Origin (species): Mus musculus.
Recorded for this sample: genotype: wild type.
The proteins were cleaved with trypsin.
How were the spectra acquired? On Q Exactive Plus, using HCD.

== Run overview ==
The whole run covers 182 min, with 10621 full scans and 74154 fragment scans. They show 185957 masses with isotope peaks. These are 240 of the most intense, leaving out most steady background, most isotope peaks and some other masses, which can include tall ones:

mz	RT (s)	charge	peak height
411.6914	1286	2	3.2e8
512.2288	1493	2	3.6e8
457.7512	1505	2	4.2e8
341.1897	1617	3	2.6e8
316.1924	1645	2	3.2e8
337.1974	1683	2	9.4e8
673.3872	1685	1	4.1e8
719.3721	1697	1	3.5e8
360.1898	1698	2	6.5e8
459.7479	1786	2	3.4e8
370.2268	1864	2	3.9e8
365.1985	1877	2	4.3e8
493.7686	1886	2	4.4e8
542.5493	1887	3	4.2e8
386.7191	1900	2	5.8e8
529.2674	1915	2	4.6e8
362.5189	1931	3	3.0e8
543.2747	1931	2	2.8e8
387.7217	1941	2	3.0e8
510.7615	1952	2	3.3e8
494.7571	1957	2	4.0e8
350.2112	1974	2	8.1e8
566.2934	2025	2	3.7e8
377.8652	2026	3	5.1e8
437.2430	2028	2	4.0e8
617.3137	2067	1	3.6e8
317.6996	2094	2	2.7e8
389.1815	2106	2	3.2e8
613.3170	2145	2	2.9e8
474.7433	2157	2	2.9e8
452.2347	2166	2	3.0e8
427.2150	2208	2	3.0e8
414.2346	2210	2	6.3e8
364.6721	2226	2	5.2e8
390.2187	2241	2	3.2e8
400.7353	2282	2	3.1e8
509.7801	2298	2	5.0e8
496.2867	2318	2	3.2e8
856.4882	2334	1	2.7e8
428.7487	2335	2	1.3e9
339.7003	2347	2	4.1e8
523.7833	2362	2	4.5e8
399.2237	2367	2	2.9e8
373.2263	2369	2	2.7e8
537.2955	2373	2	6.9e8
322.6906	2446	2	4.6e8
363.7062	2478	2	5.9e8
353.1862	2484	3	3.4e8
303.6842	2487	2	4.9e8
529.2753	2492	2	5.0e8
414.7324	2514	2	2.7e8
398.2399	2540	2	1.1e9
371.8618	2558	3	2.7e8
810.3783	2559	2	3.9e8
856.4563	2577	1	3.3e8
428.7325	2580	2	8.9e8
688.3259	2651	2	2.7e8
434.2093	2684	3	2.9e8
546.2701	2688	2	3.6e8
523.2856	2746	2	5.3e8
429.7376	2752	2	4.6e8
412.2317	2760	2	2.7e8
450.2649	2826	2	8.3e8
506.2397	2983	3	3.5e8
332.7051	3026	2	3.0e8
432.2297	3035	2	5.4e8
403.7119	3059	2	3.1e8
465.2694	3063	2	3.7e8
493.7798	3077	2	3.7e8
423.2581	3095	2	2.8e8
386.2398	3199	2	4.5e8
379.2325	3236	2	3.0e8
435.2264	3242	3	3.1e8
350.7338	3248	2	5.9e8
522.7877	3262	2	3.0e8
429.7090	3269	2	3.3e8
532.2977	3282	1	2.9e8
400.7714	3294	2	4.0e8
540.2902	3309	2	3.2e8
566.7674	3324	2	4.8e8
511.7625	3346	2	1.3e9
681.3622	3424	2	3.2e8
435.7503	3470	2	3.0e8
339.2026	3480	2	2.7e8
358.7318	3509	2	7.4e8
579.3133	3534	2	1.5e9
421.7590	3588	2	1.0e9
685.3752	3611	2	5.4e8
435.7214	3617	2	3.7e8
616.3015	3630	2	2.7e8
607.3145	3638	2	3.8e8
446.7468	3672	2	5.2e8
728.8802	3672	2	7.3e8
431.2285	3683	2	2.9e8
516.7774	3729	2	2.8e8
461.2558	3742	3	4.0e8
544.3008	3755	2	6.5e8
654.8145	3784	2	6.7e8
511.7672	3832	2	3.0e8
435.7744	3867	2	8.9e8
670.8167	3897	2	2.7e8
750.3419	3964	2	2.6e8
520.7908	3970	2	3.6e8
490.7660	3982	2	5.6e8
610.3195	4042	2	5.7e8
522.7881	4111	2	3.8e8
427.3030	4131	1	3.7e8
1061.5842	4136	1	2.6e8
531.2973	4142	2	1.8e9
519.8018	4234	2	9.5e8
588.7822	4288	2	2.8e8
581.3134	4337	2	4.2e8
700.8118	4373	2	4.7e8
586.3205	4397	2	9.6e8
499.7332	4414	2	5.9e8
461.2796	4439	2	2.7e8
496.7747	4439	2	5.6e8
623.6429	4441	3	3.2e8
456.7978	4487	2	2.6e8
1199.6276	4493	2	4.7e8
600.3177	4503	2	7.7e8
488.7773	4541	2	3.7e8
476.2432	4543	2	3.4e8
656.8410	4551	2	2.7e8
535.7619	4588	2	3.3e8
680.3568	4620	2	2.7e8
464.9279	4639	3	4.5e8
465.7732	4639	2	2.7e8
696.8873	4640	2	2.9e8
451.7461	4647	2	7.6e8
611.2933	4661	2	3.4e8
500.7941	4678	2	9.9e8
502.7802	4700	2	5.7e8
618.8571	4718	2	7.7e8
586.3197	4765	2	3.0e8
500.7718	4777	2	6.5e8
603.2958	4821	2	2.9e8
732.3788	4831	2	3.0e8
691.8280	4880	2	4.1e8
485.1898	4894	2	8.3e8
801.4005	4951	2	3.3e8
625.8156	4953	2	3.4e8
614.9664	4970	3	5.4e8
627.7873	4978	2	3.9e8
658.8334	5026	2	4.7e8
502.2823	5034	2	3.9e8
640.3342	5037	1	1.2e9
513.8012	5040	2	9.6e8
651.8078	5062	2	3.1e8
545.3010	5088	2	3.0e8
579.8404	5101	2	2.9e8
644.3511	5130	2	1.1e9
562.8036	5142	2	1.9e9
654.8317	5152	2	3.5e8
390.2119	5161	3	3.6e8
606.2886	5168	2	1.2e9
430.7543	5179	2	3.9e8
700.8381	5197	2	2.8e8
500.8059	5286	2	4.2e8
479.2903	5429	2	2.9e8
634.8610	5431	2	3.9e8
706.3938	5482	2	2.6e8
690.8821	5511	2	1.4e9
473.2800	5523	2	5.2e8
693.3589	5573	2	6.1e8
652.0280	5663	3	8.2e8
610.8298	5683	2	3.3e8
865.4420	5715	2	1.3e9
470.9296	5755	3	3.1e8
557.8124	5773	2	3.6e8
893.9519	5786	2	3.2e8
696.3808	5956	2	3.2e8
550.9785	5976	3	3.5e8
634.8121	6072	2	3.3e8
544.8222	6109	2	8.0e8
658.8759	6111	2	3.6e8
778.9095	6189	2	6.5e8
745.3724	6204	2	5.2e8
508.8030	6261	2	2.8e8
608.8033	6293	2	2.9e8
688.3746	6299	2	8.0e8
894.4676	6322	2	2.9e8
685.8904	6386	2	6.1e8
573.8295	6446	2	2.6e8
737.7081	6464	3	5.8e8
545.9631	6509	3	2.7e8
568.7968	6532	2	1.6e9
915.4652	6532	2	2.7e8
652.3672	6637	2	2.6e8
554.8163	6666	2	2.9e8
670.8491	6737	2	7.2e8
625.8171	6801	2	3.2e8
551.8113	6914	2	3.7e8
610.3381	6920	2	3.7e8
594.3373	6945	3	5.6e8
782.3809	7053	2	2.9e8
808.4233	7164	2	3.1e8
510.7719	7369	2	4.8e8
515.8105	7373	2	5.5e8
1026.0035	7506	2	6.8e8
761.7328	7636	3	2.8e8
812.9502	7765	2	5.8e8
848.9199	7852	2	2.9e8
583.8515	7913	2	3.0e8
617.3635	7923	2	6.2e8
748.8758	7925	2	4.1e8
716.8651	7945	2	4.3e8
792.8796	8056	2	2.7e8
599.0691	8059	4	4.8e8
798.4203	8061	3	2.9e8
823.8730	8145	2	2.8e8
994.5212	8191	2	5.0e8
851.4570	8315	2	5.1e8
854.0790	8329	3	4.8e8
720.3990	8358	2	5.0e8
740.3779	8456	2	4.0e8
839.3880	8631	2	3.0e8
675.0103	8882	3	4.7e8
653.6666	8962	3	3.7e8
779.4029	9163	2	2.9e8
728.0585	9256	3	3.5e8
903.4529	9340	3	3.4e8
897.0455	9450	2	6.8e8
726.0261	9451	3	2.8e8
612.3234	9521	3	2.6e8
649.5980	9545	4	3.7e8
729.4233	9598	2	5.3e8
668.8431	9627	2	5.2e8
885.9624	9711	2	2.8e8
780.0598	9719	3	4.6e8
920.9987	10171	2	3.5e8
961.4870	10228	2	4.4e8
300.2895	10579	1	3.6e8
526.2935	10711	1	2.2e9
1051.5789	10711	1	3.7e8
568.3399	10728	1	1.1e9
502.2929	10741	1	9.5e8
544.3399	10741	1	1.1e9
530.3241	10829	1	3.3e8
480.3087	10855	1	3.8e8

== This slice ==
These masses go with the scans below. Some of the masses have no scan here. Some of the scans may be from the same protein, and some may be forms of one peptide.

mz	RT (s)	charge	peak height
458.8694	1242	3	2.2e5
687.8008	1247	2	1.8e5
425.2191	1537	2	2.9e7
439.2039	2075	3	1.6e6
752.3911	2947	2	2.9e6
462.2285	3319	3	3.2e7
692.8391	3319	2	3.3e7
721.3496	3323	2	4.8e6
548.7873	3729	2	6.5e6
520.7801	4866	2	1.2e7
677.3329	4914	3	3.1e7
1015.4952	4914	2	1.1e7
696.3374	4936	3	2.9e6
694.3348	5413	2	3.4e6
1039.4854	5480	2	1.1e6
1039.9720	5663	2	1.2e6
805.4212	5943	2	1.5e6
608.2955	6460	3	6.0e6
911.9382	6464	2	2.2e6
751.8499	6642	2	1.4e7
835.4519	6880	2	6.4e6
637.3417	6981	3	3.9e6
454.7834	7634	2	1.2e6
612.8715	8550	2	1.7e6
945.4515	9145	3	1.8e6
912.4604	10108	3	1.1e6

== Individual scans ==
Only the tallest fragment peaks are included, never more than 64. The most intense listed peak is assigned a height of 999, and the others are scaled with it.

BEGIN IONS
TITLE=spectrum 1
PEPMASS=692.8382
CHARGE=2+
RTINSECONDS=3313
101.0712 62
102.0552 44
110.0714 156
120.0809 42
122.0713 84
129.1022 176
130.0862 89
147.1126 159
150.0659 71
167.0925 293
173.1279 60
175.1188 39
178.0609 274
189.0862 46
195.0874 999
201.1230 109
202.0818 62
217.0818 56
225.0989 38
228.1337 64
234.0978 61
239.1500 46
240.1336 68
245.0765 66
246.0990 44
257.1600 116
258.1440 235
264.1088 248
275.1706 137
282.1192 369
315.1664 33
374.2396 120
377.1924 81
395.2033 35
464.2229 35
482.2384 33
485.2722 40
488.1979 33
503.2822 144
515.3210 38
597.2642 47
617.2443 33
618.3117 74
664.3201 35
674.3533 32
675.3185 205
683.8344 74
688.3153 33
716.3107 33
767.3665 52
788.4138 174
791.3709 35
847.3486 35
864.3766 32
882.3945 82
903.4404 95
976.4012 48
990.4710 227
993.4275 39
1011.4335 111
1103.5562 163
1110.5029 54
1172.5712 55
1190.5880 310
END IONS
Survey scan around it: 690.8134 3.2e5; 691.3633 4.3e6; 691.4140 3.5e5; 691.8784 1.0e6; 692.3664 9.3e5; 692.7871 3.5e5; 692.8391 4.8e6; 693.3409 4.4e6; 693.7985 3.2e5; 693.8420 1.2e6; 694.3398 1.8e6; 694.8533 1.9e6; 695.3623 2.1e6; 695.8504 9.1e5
Best candidate: GHSLSDGLDEVQK (very strong)
Source protein: Metaxin-2 (Mtx2, O88441)
Ions assigned: 147.11: y_1, 275.17: y_2, 374.24: y_3, 503.28: y_4, 618.31: y_5, 788.41: y_7, 903.44: y_8, 990.47: y_9, 1103.56: y_10, 1190.59: y_11, 195.09: b_2, 282.12: b_3, 395.20: b_4, 482.24: b_5, 597.26: b_6, 767.37: b_8, 882.39: b_9, 1011.43: b_10, 1110.50: b_11, 129.10: y_1-H2O, 130.09: y_1-NH3, 257.16: y_2-H2O, 258.14: y_2-NH3, 485.27: y_4-H2O, 1172.57: y_11-H2O, 264.11: b_3-H2O, 377.19: b_4-H2O, 464.22: b_5-H2O, 864.38: b_9-H2O, 993.43: b_10-H2O, 167.09: a_2, 683.83: parent-H2O^2, 173.13: int. SL-CO, 201.12: int. SL, 217.08: int. DE-CO, 225.10: int. HS, 228.13: int. VQ, 245.08: int. DE, 101.07: Q immonium, 102.06: E immonium, 110.07: H immonium

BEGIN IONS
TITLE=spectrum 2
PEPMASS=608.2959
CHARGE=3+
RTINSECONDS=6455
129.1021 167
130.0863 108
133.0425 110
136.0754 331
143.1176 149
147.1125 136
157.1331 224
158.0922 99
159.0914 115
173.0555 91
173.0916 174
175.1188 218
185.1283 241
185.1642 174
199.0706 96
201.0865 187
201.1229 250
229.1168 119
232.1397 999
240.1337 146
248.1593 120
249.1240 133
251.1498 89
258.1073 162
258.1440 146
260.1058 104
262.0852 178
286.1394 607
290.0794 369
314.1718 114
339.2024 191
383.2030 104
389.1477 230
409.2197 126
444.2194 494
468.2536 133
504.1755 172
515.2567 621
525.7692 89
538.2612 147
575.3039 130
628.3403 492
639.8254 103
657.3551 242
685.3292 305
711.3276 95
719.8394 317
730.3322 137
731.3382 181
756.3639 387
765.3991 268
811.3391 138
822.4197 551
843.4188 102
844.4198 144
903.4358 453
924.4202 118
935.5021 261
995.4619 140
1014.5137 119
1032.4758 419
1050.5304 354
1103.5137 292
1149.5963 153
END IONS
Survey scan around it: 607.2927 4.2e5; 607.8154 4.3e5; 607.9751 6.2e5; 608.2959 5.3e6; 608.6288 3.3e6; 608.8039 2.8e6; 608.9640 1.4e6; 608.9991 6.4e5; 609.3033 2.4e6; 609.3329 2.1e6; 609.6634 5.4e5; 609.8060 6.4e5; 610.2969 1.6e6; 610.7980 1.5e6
Best candidate: GDLVC(cam)EVDLGHLAPDGR (very strong)
Source protein: Prostaglandin reductase-3 (Ptgr3, Q8BGC4)
Ions assigned: 175.12: y_1, 232.14: y_2, 444.22: y_4, 515.26: y_5, 628.34: y_6, 765.40: y_7, 383.20: y_7^2, 822.42: y_8, 935.50: y_9, 468.25: y_9^2, 1050.53: y_10, 525.77: y_10^2, 1149.60: y_11, 575.30: y_11^2, 639.83: y_12^2, 719.84: y_13^2, 173.06: b_2, 286.14: b_3, 158.09: y_1-NH3, 249.12: y_5-H2O^2, 711.33: y_13-NH3^2, 258.14: a_3, 157.13: int. LA-CO, 185.13: int. LA, 201.12: int. DL-CO, 229.12: int. DL, 251.15: int. HL, 260.11: int. VC(cam), 262.09: int. C(cam)E-CO, 290.08: int. C(cam)E, 389.15: int. VC(cam)E, 504.18: int. C(cam)EVD, 133.04: C(cam) immonium

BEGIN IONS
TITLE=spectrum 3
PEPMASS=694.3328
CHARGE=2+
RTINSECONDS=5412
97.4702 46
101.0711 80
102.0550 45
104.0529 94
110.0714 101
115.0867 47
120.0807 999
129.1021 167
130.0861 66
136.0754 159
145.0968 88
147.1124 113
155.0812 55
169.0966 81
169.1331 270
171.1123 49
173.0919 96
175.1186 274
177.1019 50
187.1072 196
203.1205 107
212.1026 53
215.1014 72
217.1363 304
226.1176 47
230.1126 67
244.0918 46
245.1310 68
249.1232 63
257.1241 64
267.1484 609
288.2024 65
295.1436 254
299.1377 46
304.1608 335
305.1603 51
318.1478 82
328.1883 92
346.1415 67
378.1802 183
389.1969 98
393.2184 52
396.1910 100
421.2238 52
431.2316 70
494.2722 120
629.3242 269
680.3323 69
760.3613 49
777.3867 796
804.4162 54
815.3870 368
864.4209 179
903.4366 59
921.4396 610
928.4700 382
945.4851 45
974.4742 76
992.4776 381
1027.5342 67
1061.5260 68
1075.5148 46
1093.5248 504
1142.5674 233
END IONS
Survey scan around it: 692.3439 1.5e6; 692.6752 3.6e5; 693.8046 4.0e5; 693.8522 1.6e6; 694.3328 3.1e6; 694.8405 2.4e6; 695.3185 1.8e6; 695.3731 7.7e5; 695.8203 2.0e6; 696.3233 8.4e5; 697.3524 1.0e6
Best candidate: FFTAGSPGETAFR (very strong)
Source protein: Dynamin-like GTPase OPA1, mitochondrial (Opa1, P58281)
Ions assigned: 175.12: y_1, 494.27: y_4, 680.33: y_6, 777.39: y_7, 389.20: y_7^2, 864.42: y_8, 921.44: y_9, 992.48: y_10, 1093.52: y_11, 295.14: b_2, 396.19: b_3, 305.16: y_2-NH3, 760.36: y_7-NH3, 903.44: y_9-H2O, 974.47: y_10-H2O, 1075.51: y_11-H2O, 378.18: b_3-H2O, 267.15: a_2, 145.10: int. TA-CO, 155.08: int. PG, 173.09: int. TA, 212.10: int. TAG-H2O, 230.11: int. TAG, 249.12: int. FT, 102.06: E immonium, 120.08: F immonium

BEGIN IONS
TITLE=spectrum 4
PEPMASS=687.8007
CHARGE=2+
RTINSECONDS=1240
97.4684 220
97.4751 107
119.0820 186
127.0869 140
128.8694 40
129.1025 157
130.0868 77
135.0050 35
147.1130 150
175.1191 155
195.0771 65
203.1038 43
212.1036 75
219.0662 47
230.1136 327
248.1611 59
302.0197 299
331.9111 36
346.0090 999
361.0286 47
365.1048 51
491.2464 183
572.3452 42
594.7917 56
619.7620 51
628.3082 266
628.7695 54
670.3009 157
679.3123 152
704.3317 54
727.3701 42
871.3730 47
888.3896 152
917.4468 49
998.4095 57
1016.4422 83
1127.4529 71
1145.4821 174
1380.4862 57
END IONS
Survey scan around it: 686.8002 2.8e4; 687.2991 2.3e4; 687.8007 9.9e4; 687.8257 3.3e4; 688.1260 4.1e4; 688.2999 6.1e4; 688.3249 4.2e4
Best candidate: TQEQ(deam)C(cam)VHNETK (strong)
Source protein: Dynamin-like GTPase OPA1, mitochondrial (Opa1, P58281)
Ions assigned: 147.11: y_1, 248.16: y_2, 491.25: y_4, 628.31: y_5, 727.37: y_6, 1016.44: y_8, 1145.48: y_9, 230.11: b_2, 998.41: b_8, 1127.45: b_9, 129.10: y_1-H2O, 130.09: y_1-NH3, 628.77: y_10-NH3^2, 212.10: b_2-H2O

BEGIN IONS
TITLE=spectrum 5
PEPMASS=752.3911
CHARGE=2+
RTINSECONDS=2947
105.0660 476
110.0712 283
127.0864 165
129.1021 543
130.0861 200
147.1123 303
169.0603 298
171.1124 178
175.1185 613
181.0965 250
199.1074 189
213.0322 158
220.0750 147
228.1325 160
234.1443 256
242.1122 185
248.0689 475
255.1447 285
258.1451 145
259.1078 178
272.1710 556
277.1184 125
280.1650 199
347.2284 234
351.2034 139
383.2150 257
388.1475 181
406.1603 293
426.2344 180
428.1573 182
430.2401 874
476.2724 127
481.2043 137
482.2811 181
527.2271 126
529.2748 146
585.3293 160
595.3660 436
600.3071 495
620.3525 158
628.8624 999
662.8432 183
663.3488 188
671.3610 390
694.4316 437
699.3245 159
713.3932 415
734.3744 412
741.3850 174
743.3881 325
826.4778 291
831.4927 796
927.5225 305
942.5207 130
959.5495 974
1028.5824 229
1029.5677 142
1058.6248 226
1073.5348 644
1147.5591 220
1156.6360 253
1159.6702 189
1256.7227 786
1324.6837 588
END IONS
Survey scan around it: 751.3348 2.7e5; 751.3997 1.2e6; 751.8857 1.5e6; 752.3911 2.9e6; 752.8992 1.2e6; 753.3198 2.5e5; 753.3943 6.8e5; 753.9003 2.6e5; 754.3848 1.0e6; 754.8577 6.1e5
Best candidate: SC(cam)PTVQHVLVAHR (strong)
Source protein: Acetyl-coenzyme A synthetase 2-like, mitochondrial (Acss1, Q99NB1)
Ions assigned: 175.12: y_1, 383.22: y_3, 482.28: y_4, 595.37: y_5, 694.43: y_6, 831.49: y_7, 959.55: y_8, 1058.62: y_9, 1159.67: y_10, 1256.72: y_11, 628.86: y_11^2, 248.07: b_2, 942.52: y_8-NH3, 620.35: y_11-NH3^2, 428.16: b_4-H2O, 527.23: b_5-H2O, 220.08: a_2, 743.39: parent-H2O^2, 426.23: int. PTVQ, 110.07: H immonium

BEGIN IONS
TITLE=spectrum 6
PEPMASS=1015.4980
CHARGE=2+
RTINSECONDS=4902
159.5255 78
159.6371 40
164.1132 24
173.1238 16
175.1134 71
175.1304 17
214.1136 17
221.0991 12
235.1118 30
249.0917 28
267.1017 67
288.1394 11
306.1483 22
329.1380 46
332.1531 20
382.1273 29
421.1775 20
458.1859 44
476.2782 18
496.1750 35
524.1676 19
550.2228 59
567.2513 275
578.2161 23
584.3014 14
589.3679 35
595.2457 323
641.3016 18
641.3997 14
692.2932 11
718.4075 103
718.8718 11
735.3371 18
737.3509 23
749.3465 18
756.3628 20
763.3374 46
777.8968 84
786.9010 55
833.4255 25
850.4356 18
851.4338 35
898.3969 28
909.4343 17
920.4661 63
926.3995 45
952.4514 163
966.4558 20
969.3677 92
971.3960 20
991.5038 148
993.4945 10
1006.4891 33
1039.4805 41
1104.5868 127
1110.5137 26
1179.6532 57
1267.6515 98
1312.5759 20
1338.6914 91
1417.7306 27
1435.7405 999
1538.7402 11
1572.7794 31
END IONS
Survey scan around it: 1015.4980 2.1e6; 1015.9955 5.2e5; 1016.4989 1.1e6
Best candidate: VNDEHPAYLASDEITTVR (very strong)
Source protein: Dynamin-like GTPase OPA1, mitochondrial (Opa1, P58281)
Ions assigned: 476.28: y_4, 589.37: y_5, 718.41: y_6, 833.43: y_7, 920.47: y_8, 991.50: y_9, 1104.59: y_10, 1267.65: y_11, 1338.69: y_12, 1435.74: y_13, 1572.78: y_14, 786.90: y_14^2, 851.43: y_15^2, 458.19: b_4, 595.25: b_5, 692.29: b_6, 763.34: b_7, 926.40: b_8, 1039.48: b_9, 1110.51: b_10, 1312.58: b_12, 1417.73: y_13-H2O, 777.90: y_14-H2O^2, 578.22: b_5-NH3, 567.25: a_5, 735.34: a_7, 898.40: a_8, 1006.49: parent-H2O^2, 496.18: int. NDEH

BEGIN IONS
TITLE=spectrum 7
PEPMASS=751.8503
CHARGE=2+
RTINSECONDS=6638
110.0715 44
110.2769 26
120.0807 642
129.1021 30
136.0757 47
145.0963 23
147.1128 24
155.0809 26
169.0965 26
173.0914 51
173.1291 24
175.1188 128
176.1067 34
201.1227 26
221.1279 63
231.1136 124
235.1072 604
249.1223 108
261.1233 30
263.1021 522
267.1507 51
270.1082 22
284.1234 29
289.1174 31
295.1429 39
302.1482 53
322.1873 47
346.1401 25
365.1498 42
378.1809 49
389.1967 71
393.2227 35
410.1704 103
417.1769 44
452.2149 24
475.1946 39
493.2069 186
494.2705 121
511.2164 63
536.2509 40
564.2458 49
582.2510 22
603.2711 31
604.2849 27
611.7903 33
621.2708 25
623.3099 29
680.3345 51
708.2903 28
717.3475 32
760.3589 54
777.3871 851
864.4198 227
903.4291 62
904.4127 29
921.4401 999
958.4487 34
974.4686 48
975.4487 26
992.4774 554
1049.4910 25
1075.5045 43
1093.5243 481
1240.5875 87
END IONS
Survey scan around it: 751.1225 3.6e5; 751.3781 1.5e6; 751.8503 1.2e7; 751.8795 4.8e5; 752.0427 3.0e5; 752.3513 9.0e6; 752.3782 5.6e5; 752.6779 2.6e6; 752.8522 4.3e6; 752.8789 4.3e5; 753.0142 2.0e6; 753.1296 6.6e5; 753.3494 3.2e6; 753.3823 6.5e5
Relative to scan 3, this peptide measures about 115.03 Da heavier. The peaks in common include that scan's y_4, y_6, y_7, y_7^2, y_8, y_9, y_10 and y_11. Moved by the same mass: that scan's b_2 to 410.17 (b_3 here), b_3 to 511.22 (b_4 here).
Best candidate: DFFTAGSPGETAFR (very strong)
Source protein: Dynamin-like GTPase OPA1, mitochondrial (Opa1, P58281)
Ions assigned: 175.12: y_1, 322.19: y_2, 393.22: y_3, 494.27: y_4, 623.31: y_5, 680.33: y_6, 777.39: y_7, 389.20: y_7^2, 864.42: y_8, 921.44: y_9, 992.48: y_10, 1093.52: y_11, 1240.59: y_12, 263.10: b_2, 410.17: b_3, 511.22: b_4, 582.25: b_5, 760.36: y_7-NH3, 903.43: y_9-H2O, 904.41: y_9-NH3, 452.21: y_9-H2O^2, 974.47: y_10-H2O, 975.45: y_10-NH3, 1075.50: y_11-H2O, 611.79: y_12-H2O^2, 493.21: b_4-H2O, 564.25: b_5-H2O, 621.27: b_6-H2O, 708.29: b_7-H2O, 235.11: a_2, 145.10: int. TA-CO, 155.08: int. PG, 173.09: int. TA, 221.13: int. FT-CO, 231.11: int. FT-H2O, 249.12: int. FT, 267.15: int. FF-CO, 284.12: int. PGE, 295.14: int. FF, 120.08: F immonium

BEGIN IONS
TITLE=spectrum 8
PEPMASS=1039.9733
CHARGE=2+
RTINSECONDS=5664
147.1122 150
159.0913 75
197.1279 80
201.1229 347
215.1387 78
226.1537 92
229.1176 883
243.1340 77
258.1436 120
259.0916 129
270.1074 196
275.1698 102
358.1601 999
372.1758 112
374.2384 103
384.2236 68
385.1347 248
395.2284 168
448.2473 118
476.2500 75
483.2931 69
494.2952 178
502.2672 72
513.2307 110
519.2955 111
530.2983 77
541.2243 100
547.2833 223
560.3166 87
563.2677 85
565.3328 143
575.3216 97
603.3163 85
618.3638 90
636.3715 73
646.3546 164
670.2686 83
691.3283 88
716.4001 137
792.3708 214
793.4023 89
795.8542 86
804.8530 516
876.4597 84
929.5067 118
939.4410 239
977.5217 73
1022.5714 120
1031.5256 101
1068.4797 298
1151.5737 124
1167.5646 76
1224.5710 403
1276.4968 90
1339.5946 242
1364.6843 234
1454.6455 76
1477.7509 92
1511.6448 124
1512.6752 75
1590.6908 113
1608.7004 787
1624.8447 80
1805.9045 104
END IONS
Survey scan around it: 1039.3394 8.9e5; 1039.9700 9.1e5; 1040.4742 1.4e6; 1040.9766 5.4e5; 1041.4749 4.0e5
Best candidate: VEELPGDN(deam)GVEFTQDDSVK (very strong)
Source protein: F-box only protein 2 (Fbxo2, Q80UW2)
Ions assigned: 147.11: y_1, 563.27: y_5, 691.33: y_6, 792.37: y_7, 939.44: y_8, 1068.48: y_9, 1224.57: y_11, 1339.59: y_12, 1511.64: y_14, 1608.70: y_15, 804.85: y_15^2, 229.12: b_2, 358.16: b_3, 1590.69: y_15-H2O, 795.85: y_15-H2O^2, 201.12: a_2, 215.14: int. EL-CO, 243.13: int. EL, 259.09: int. EE, 270.11: int. PGD, 372.18: int. EEL, 385.13: int. PGDN(deam), 541.22: int. PGDN(deam)GV

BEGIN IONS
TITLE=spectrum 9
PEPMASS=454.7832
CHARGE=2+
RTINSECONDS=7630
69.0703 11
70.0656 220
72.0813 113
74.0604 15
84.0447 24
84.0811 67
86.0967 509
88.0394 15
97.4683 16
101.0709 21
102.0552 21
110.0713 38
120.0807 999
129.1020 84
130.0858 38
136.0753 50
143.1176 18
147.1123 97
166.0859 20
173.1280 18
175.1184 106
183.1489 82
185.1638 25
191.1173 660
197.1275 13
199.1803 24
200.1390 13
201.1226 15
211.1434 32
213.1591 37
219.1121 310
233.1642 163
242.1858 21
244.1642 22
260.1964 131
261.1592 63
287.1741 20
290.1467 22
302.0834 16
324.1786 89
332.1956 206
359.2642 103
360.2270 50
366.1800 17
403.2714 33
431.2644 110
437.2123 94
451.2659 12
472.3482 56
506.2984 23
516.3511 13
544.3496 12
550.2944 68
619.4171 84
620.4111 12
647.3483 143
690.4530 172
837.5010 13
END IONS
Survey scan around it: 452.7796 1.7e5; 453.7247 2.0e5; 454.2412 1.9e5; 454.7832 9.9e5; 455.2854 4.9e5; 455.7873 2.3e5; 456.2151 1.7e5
Best candidate: AFAFIVLK (very strong)
Source protein: Acetyl-coenzyme A synthetase 2-like, mitochondrial (Acss1, Q99NB1)
Ions assigned: 147.11: y_1, 260.20: y_2, 359.26: y_3, 472.35: y_4, 619.42: y_5, 690.45: y_6, 219.11: b_2, 290.15: b_3, 437.21: b_4, 129.10: y_1-H2O, 130.09: y_1-NH3, 242.19: y_2-H2O, 191.12: a_2, 185.16: int. IV-CO, 213.16: int. IV, 233.16: int. FI-CO, 261.16: int. FI, 332.20: int. AFI, 360.23: int. FIV, 366.18: int. FAF, 431.26: int. AFIV, 72.08: V immonium, 84.08: K-NH3 immonium, 86.10: L/I immonium, 120.08: F immonium

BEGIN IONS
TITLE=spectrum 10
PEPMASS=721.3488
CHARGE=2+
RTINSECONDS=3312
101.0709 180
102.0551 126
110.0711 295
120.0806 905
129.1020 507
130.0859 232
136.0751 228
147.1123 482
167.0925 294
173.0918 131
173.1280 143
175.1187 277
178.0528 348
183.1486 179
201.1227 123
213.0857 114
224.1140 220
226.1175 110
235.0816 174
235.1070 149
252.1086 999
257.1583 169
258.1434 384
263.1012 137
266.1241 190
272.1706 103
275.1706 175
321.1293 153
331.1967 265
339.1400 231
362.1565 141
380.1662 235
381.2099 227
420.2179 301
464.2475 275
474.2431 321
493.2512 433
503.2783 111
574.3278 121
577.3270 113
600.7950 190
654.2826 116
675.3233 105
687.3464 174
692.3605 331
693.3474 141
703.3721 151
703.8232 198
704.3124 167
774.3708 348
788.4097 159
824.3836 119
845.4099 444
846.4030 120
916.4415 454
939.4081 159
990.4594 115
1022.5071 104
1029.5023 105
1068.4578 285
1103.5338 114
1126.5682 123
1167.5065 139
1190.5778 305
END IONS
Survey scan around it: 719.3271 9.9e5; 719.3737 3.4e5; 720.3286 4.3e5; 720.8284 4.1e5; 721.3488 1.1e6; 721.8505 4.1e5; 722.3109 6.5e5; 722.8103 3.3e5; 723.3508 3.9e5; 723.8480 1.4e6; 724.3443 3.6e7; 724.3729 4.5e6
Compared with scan 1, this peptide measures about 57.02 Da heavier. Shared peaks include scan 1's y_1, y_2, y_4, y_7, y_9, y_10 and y_11. Moved by the same mass: scan 1's b_2 to 252.11, b_3 to 339.14, b_6 to 654.28, b_8 to 824.38, b_9 to 939.41.
Best candidate: GH(cam)SLSDGLDEVQK (moderate); else (cam)-GHSLSDGLDEVQK (very weak)
Source protein: Metaxin-2 (Mtx2, O88441), if the peptide is right
Ions assigned, taking the likeliest candidate: 147.11: y_1, 275.17: y_2, 503.28: y_4, 788.41: y_7, 990.46: y_9, 1103.53: y_10, 1190.58: y_11, 252.11: b_2, 339.14: b_3, 654.28: b_6, 824.38: b_8, 939.41: b_9, 1068.46: b_10, 1167.51: b_11, 129.10: y_1-H2O, 130.09: y_1-NH3, 257.16: y_2-H2O, 258.14: y_2-NH3, 321.13: b_3-H2O, 224.11: a_2, 101.07: Q immonium, 102.06: E immonium, 110.07: H immonium

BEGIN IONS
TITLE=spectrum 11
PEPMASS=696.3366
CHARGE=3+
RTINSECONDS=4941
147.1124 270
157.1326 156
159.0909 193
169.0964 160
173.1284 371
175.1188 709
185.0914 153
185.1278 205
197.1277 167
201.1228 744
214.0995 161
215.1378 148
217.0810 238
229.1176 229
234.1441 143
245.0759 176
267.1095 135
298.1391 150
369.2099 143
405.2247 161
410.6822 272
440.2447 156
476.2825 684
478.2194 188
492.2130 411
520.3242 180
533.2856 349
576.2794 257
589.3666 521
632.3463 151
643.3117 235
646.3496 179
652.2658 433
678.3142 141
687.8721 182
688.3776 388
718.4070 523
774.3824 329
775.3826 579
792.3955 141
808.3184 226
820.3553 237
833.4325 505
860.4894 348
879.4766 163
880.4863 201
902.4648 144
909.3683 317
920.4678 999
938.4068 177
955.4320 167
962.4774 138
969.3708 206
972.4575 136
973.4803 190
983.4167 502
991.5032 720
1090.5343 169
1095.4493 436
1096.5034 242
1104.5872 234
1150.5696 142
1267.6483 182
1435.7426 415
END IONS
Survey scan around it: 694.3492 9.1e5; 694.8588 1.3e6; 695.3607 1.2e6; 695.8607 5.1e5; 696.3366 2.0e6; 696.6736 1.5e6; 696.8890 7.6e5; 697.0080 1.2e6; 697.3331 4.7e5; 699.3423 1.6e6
Relative to scan 6, the neutral mass is about 57.01 Da heavier. Shared peaks include scan 6's y_5, y_6, y_7, y_8, y_9, y_10, y_11 and y_13. Shifted by that mass: scan 6's b_5 to 652.27, b_7 to 820.36, b_8 to 983.42, b_9 to 1096.50.
Best candidate: (cam)-VNDEHPAYLASDEITTVR (moderate); else VNDEH(cam)PAYLASDEITTVR (very weak)
Source protein: Dynamin-like GTPase OPA1, mitochondrial (Opa1, P58281), if the peptide is right
Ions assigned, taking the likeliest candidate: 175.12: y_1, 476.28: y_4, 589.37: y_5, 718.41: y_6, 833.43: y_7, 920.47: y_8, 991.50: y_9, 1104.59: y_10, 1267.65: y_11, 1435.74: y_13, 652.27: b_5, 820.36: b_7, 410.68: b_7^2, 983.42: b_8, 492.21: b_8^2, 1096.50: b_9, 902.46: y_8-H2O, 157.13: int. LA-CO, 169.10: int. PA, 173.13: int. TV-CO, 185.13: int. LA, 197.13: int. IT-H2O, 201.12: int. TV, 215.14: int. IT, 217.08: int. DE-CO, 245.08: int. DE, 267.11: int. EH

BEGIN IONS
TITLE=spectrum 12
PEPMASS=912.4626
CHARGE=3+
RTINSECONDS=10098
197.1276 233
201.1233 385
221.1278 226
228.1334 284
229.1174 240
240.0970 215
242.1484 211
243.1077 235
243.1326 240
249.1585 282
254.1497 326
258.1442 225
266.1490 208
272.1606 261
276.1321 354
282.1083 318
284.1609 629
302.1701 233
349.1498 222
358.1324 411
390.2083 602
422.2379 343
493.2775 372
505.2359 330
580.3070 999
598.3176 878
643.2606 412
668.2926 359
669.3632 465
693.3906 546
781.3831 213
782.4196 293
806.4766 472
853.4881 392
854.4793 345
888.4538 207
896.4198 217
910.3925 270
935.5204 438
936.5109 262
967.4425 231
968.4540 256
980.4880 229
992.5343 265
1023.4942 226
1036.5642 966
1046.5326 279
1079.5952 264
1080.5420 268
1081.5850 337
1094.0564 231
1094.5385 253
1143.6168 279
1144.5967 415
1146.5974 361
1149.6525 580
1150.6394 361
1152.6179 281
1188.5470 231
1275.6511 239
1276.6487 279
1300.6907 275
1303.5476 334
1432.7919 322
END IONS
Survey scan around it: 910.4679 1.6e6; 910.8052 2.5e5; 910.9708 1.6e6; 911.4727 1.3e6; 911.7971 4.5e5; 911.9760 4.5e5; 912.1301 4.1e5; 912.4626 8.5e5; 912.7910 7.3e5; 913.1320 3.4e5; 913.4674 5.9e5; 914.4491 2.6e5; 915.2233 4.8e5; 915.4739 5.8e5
Best candidate: (cam)-GQDLGDTTTLEDPSVITEILSAFQK (moderate)
Source protein: Acetyl-coenzyme A synthetase 2-like, mitochondrial (Acss1, Q99NB1), if the peptide is right
Ions assigned: 422.24: y_3, 493.28: y_4, 580.31: y_5, 693.39: y_6, 806.48: y_7, 935.52: y_8, 1036.56: y_9, 1149.65: y_10, 1432.79: y_13, 243.11: b_2, 358.13: b_3, 643.26: b_6, 1188.55: b_11, 1303.55: b_12, 258.14: y_2-NH3, 254.15: int. LSA-H2O, 266.15: int. PSV-H2O, 272.16: int. LSA, 284.16: int. PSV

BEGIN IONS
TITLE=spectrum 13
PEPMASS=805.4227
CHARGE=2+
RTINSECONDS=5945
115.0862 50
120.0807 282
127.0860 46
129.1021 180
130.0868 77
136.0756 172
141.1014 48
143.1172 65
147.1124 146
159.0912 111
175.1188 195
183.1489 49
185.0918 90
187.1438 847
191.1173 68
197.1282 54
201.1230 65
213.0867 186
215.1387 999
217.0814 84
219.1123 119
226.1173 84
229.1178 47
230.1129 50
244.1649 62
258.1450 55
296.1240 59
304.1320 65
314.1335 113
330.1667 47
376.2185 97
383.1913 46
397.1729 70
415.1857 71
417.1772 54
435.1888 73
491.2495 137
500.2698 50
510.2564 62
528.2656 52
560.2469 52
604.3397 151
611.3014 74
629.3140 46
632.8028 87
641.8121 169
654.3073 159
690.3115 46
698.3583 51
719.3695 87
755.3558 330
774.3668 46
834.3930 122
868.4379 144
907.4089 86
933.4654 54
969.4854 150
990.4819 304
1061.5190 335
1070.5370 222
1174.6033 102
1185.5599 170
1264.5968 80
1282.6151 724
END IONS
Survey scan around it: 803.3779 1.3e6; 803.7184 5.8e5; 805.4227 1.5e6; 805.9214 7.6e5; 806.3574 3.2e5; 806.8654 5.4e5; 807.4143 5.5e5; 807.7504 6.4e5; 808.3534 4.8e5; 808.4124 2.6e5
Best candidate: TLLPN(deam)TTLTYDTQK (very strong)
Source protein: Glutamate receptor ionotropic, kainate 2 (Grik2, P39087)
Ions assigned: 147.11: y_1, 376.22: y_3, 491.25: y_4, 654.31: y_5, 755.36: y_6, 868.44: y_7, 969.49: y_8, 1070.54: y_9, 1185.56: y_10, 1282.62: y_11, 641.81: y_11^2, 698.36: y_12^2, 215.14: b_2, 129.10: y_1-H2O, 130.09: y_1-NH3, 258.15: y_2-NH3, 1264.60: y_11-H2O, 632.80: y_11-H2O^2, 197.13: b_2-H2O, 187.14: a_2, 185.09: int. PN(deam)-CO, 213.09: int. PN(deam), 217.08: int. N(deam)T, 230.11: int. TQ, 296.12: int. PN(deam)T-H2O, 314.13: int. PN(deam)T, 528.27: int. PN(deam)TTL, 629.31: int. PN(deam)TTLT, 136.08: Y immonium

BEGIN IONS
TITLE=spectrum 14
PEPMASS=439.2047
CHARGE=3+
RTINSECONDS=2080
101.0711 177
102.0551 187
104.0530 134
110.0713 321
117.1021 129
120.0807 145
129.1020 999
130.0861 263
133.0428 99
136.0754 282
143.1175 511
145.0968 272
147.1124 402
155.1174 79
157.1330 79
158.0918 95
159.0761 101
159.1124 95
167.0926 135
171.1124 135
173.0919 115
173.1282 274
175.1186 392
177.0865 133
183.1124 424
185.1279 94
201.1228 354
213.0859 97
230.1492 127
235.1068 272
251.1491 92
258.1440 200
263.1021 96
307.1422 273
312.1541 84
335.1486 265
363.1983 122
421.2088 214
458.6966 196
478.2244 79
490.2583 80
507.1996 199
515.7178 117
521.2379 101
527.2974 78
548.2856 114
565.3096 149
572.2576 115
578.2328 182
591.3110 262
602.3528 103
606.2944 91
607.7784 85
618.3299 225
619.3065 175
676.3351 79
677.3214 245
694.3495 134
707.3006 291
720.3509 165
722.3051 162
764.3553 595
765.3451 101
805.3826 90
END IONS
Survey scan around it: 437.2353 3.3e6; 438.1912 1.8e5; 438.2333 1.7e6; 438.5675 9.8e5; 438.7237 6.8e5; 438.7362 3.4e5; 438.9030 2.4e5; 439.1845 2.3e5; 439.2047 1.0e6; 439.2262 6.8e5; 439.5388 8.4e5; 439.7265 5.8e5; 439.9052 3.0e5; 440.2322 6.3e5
Best candidate: TALNH(cam)C(cam)NLC(cam)R (moderate)
Source protein: Dynamin-like GTPase OPA1, mitochondrial (Opa1, P58281), if the peptide is right
Ions assigned: 175.12: y_1, 335.15: y_2, 722.31: y_5, 458.70: y_6^2, 515.72: y_7^2, 572.26: y_8^2, 607.78: y_9^2, 173.09: b_2, 158.09: y_1-NH3, 507.20: y_7-NH3^2, 145.10: a_2, 110.07: H immonium, 133.04: C(cam) immonium

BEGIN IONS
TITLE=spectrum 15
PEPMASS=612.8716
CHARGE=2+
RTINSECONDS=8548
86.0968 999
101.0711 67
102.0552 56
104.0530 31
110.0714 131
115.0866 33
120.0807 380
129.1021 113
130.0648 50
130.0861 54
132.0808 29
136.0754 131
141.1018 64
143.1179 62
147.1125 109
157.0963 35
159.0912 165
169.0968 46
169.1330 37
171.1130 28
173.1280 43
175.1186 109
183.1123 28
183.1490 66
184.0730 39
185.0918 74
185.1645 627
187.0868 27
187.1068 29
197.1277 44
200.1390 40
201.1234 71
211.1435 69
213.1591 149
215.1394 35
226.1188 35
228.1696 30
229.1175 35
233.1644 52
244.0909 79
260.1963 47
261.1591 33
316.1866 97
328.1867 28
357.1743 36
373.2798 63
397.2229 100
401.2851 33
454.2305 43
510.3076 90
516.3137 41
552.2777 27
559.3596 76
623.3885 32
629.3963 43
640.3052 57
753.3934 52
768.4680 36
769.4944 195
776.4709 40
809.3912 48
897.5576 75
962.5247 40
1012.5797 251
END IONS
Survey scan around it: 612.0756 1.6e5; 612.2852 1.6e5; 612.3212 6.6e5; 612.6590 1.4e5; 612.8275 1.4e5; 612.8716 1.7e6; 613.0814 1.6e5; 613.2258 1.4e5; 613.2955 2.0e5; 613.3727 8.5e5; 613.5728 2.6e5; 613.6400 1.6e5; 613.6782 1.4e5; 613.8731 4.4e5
Best candidate: LVDGAPLWLLK (very strong)
Source protein: F-box only protein 2 (Fbxo2, Q80UW2)
Ions assigned: 147.11: y_1, 260.20: y_2, 373.28: y_3, 559.36: y_4, 769.49: y_6, 897.56: y_8, 1012.58: y_9, 213.16: b_2, 328.19: b_3, 129.10: y_1-H2O, 130.09: y_1-NH3, 185.16: a_2, 141.10: int. AP-CO, 169.10: int. AP, 183.15: int. PL-CO, 211.14: int. PL, 226.12: int. GAP, 244.09: int. DGA, 397.22: int. PLW, 510.31: int. PLWL, 623.39: int. PLWLL, 86.10: L/I immonium, 159.09: W immonium

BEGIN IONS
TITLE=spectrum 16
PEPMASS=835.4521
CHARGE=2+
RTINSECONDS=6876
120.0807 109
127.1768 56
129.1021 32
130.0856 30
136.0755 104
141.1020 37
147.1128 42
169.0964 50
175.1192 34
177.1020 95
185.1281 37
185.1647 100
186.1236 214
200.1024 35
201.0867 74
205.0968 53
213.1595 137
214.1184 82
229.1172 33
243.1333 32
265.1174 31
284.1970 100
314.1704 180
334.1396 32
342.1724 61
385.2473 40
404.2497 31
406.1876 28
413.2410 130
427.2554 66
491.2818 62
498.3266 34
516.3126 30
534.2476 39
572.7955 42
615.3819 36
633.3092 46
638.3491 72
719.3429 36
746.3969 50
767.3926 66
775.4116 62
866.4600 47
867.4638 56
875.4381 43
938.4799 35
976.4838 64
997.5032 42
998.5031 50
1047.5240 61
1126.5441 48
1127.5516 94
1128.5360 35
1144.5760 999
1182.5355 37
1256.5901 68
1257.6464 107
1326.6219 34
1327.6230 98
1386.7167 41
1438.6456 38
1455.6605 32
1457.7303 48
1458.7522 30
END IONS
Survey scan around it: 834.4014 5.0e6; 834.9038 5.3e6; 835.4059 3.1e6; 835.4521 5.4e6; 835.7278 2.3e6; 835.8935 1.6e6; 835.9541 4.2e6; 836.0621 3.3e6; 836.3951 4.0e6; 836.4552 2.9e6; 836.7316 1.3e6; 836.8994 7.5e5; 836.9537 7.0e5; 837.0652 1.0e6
Best candidate: VLAELPATELVQAC(cam)R (very strong)
Source protein: F-box only protein 2 (Fbxo2, Q80UW2)
Ions assigned: 175.12: y_1, 406.19: y_3, 534.25: y_4, 633.31: y_5, 746.40: y_6, 875.44: y_7, 976.48: y_8, 1047.52: y_9, 1144.58: y_10, 572.80: y_10^2, 1257.65: y_11, 1386.72: y_12, 1457.73: y_13, 213.16: b_2, 284.20: b_3, 413.24: b_4, 1127.55: y_10-NH3, 185.16: a_2, 385.25: a_4, 141.10: int. PA-CO, 169.10: int. PA, 185.13: int. LA, 200.10: int. QA, 201.09: int. AE, 243.13: int. EL, 314.17: int. LAE, 427.26: int. LAEL
Apparently also in the isolation window: NVQAEEMVEFSSGLK/2 at m/z 834.40, with 147.11: y_1, 214.12: b_2, 404.25: y_4, 491.28: y_5, 638.35: y_6, 767.39: y_7, 866.46: y_8, 997.50: y_9, 1126.54: y_10, 1326.62: y_12

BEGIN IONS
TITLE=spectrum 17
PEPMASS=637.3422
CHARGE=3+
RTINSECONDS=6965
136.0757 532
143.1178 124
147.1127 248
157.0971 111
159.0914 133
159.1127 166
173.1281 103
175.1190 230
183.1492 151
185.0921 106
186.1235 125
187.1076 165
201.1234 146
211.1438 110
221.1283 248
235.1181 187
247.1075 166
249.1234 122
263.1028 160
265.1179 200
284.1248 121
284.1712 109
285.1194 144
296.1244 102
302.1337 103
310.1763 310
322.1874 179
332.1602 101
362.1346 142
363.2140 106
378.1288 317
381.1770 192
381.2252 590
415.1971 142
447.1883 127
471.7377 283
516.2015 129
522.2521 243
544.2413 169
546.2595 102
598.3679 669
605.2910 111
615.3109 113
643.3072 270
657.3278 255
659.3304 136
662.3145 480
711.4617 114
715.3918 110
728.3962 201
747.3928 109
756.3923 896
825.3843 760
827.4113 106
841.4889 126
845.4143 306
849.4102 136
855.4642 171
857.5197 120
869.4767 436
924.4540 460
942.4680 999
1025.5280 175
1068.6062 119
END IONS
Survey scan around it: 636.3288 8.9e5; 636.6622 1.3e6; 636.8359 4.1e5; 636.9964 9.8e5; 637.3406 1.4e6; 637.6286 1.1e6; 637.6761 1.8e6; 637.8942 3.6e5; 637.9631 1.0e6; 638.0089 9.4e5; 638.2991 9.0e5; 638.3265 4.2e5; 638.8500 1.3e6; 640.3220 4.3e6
Best candidate: LPPGEYVLVPSTFEPHK (very strong)
Source protein: Calpain-2 catalytic subunit (Capn2, O08529)
Ions assigned: 147.11: y_1, 284.17: y_2, 381.23: y_3, 845.41: y_7, 942.47: y_8, 471.74: y_8^2, 211.14: b_2, 657.33: b_6, 756.39: b_7, 869.48: b_8, 363.21: y_3-H2O, 827.41: y_7-H2O, 924.45: y_8-H2O, 183.15: a_2, 728.40: a_7, 284.12: int. PGE, 381.18: int. PPGE, 447.19: int. PGEY, 544.24: int. PPGEY, 546.26: int. PGEYV, 643.31: int. PPGEYV, 136.08: Y immonium

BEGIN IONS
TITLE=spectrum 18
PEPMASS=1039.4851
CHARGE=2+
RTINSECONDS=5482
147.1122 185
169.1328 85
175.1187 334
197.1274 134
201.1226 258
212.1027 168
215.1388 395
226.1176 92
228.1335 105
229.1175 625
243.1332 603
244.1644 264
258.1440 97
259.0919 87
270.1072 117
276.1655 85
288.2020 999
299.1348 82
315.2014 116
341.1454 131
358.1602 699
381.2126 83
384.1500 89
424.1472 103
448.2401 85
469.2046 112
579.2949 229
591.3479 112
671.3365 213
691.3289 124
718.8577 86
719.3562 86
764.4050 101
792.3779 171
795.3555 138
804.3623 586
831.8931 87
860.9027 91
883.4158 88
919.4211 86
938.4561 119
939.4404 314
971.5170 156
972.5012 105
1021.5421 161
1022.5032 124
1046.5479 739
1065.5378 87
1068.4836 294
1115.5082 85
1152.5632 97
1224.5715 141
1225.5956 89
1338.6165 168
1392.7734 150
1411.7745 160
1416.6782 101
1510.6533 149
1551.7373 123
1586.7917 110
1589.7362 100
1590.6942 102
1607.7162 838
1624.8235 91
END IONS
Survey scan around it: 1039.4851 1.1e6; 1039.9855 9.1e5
Relative to scan 8, the neutral mass is about 0.98 Da lighter. Recurring here: that scan's b_2, b_3, y_1, y_6, y_7, y_8, y_9 and y_11. Moved by the same mass, divided by the ion's charge: that scan's y_12 to 1338.62, y_14 to 1510.65, y_15 to 1607.72, y_15^2 to 804.36.
Best candidate: VEELPGDNGVEFTQDDSVK (very strong)
Source protein: F-box only protein 2 (Fbxo2, Q80UW2)
Ions assigned: 147.11: y_1, 448.24: y_4, 691.33: y_6, 792.38: y_7, 939.44: y_8, 1068.48: y_9, 1224.57: y_11, 1338.62: y_12, 1510.65: y_14, 1607.72: y_15, 804.36: y_15^2, 860.90: y_16^2, 229.12: b_2, 358.16: b_3, 315.20: y_3-H2O, 1590.69: y_15-NH3, 795.36: y_15-H2O^2, 201.12: a_2, 215.14: int. EL-CO, 243.13: int. EL, 259.09: int. EE, 270.11: int. PGD, 384.15: int. PGDN

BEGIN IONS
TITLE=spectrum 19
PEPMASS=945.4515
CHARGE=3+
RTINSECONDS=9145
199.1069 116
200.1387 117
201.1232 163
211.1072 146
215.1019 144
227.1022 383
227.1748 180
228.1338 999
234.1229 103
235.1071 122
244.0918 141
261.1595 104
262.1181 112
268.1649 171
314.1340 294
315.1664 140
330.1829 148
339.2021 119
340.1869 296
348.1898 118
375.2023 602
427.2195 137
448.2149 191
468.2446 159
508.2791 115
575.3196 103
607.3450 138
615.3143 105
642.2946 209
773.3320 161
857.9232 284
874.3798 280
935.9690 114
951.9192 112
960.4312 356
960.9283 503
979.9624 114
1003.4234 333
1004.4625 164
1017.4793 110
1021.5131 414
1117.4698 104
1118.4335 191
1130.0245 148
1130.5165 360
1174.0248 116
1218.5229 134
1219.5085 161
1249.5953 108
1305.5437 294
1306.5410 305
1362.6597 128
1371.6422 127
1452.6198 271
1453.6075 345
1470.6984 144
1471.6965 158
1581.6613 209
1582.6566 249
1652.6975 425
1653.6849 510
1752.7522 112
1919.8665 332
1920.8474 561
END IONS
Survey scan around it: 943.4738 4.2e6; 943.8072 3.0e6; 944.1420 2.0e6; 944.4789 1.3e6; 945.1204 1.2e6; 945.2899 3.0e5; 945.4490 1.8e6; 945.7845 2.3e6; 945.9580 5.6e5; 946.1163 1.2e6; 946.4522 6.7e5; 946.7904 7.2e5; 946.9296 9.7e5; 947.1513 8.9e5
Best candidate: not identified

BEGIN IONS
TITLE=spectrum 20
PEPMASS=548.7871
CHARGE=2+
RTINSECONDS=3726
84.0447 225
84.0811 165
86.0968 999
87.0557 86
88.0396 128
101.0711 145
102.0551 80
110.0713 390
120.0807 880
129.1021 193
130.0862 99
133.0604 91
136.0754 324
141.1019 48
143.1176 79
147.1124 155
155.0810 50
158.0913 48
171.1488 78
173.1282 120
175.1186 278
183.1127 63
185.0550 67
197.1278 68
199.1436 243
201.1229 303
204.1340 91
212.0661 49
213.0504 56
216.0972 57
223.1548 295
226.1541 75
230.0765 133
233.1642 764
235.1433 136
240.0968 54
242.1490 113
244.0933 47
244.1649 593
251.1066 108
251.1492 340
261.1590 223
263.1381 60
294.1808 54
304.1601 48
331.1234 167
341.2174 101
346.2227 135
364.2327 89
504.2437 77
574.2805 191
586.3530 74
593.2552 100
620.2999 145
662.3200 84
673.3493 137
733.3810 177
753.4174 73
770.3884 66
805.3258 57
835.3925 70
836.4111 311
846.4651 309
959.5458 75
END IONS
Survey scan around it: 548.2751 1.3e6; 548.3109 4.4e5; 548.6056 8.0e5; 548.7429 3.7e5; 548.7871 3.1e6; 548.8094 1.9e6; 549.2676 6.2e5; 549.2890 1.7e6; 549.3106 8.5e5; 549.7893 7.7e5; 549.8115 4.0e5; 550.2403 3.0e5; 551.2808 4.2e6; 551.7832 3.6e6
Best candidate: FIYVSQDPK (very strong)
Source protein: Trifunctional enzyme subunit beta, mitochondrial (Hadhb, Q99JY0)
Ions assigned: 147.11: y_1, 244.16: y_2, 574.28: y_5, 673.35: y_6, 836.41: y_7, 261.16: b_2, 129.10: y_1-H2O, 130.09: y_1-NH3, 226.15: y_2-H2O, 835.39: b_7-H2O, 233.16: a_2, 216.10: int. SQ, 235.14: int. YV-CO, 244.09: int. QD, 263.14: int. YV, 331.12: int. SQD, 84.04: Q-NH3 immonium, 84.08: K-NH3 immonium, 86.10: L/I immonium, 88.04: D immonium, 101.07: Q immonium, 120.08: F immonium, 136.08: Y immonium

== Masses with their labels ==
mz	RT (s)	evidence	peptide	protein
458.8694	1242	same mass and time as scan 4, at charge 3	TQEQ(deam)C(cam)VHNETK	Opa1
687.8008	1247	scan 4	TQEQ(deam)C(cam)VHNETK	Opa1
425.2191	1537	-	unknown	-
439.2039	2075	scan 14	TALNH(cam)C(cam)NLC(cam)R (uncertain)	Opa1, if the peptide is right
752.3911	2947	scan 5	SC(cam)PTVQHVLVAHR	Acss1
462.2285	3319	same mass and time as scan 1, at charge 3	GHSLSDGLDEVQK	Mtx2
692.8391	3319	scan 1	GHSLSDGLDEVQK	Mtx2
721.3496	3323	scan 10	GH(cam)SLSDGLDEVQK (uncertain)	Mtx2, if the peptide is right
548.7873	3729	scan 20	FIYVSQDPK	Hadhb
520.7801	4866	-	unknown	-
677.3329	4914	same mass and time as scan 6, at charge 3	VNDEHPAYLASDEITTVR	Opa1
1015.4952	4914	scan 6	VNDEHPAYLASDEITTVR	Opa1
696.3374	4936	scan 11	(cam)-VNDEHPAYLASDEITTVR (uncertain)	Opa1, if the peptide is right
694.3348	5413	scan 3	FFTAGSPGETAFR	Opa1
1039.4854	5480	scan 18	VEELPGDNGVEFTQDDSVK	Fbxo2
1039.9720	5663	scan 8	VEELPGDN(deam)GVEFTQDDSVK	Fbxo2
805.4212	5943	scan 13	TLLPN(deam)TTLTYDTQK	Grik2
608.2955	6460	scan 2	GDLVC(cam)EVDLGHLAPDGR	Ptgr3
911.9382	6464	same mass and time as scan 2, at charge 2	GDLVC(cam)EVDLGHLAPDGR	Ptgr3
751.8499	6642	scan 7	DFFTAGSPGETAFR	Opa1
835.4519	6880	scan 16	VLAELPATELVQAC(cam)R	Fbxo2
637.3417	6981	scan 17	LPPGEYVLVPSTFEPHK	Capn2
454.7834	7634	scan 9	AFAFIVLK	Acss1
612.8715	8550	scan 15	LVDGAPLWLLK	Fbxo2
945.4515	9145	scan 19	unknown	-
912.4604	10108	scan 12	(cam)-GQDLGDTTTLEDPSVITEILSAFQK (uncertain)	Acss1, if the peptide is right

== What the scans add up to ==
- Scans 3, 4, 6 and 7: 4 peptides of Dynamin-like GTPase OPA1, mitochondrial (Opa1, P58281). These scans cover residues 181-194, 782-792 and 801-818 of its 960 residues. Scans 11 and 14 may belong here too.
- Scans 5 and 9: 2 peptides of Acetyl-coenzyme A synthetase 2-like, mitochondrial (Acss1, Q99NB1). These scans cover residues 234-246 and 585-592 of its 682 residues. Scan 12 may belong here too.
- Scans 8, 15, 16 and 18: 3 peptides of F-box only protein 2 (Fbxo2, Q80UW2). These scans cover residues 62-76, 85-95 and 152-170 of its 297 residues.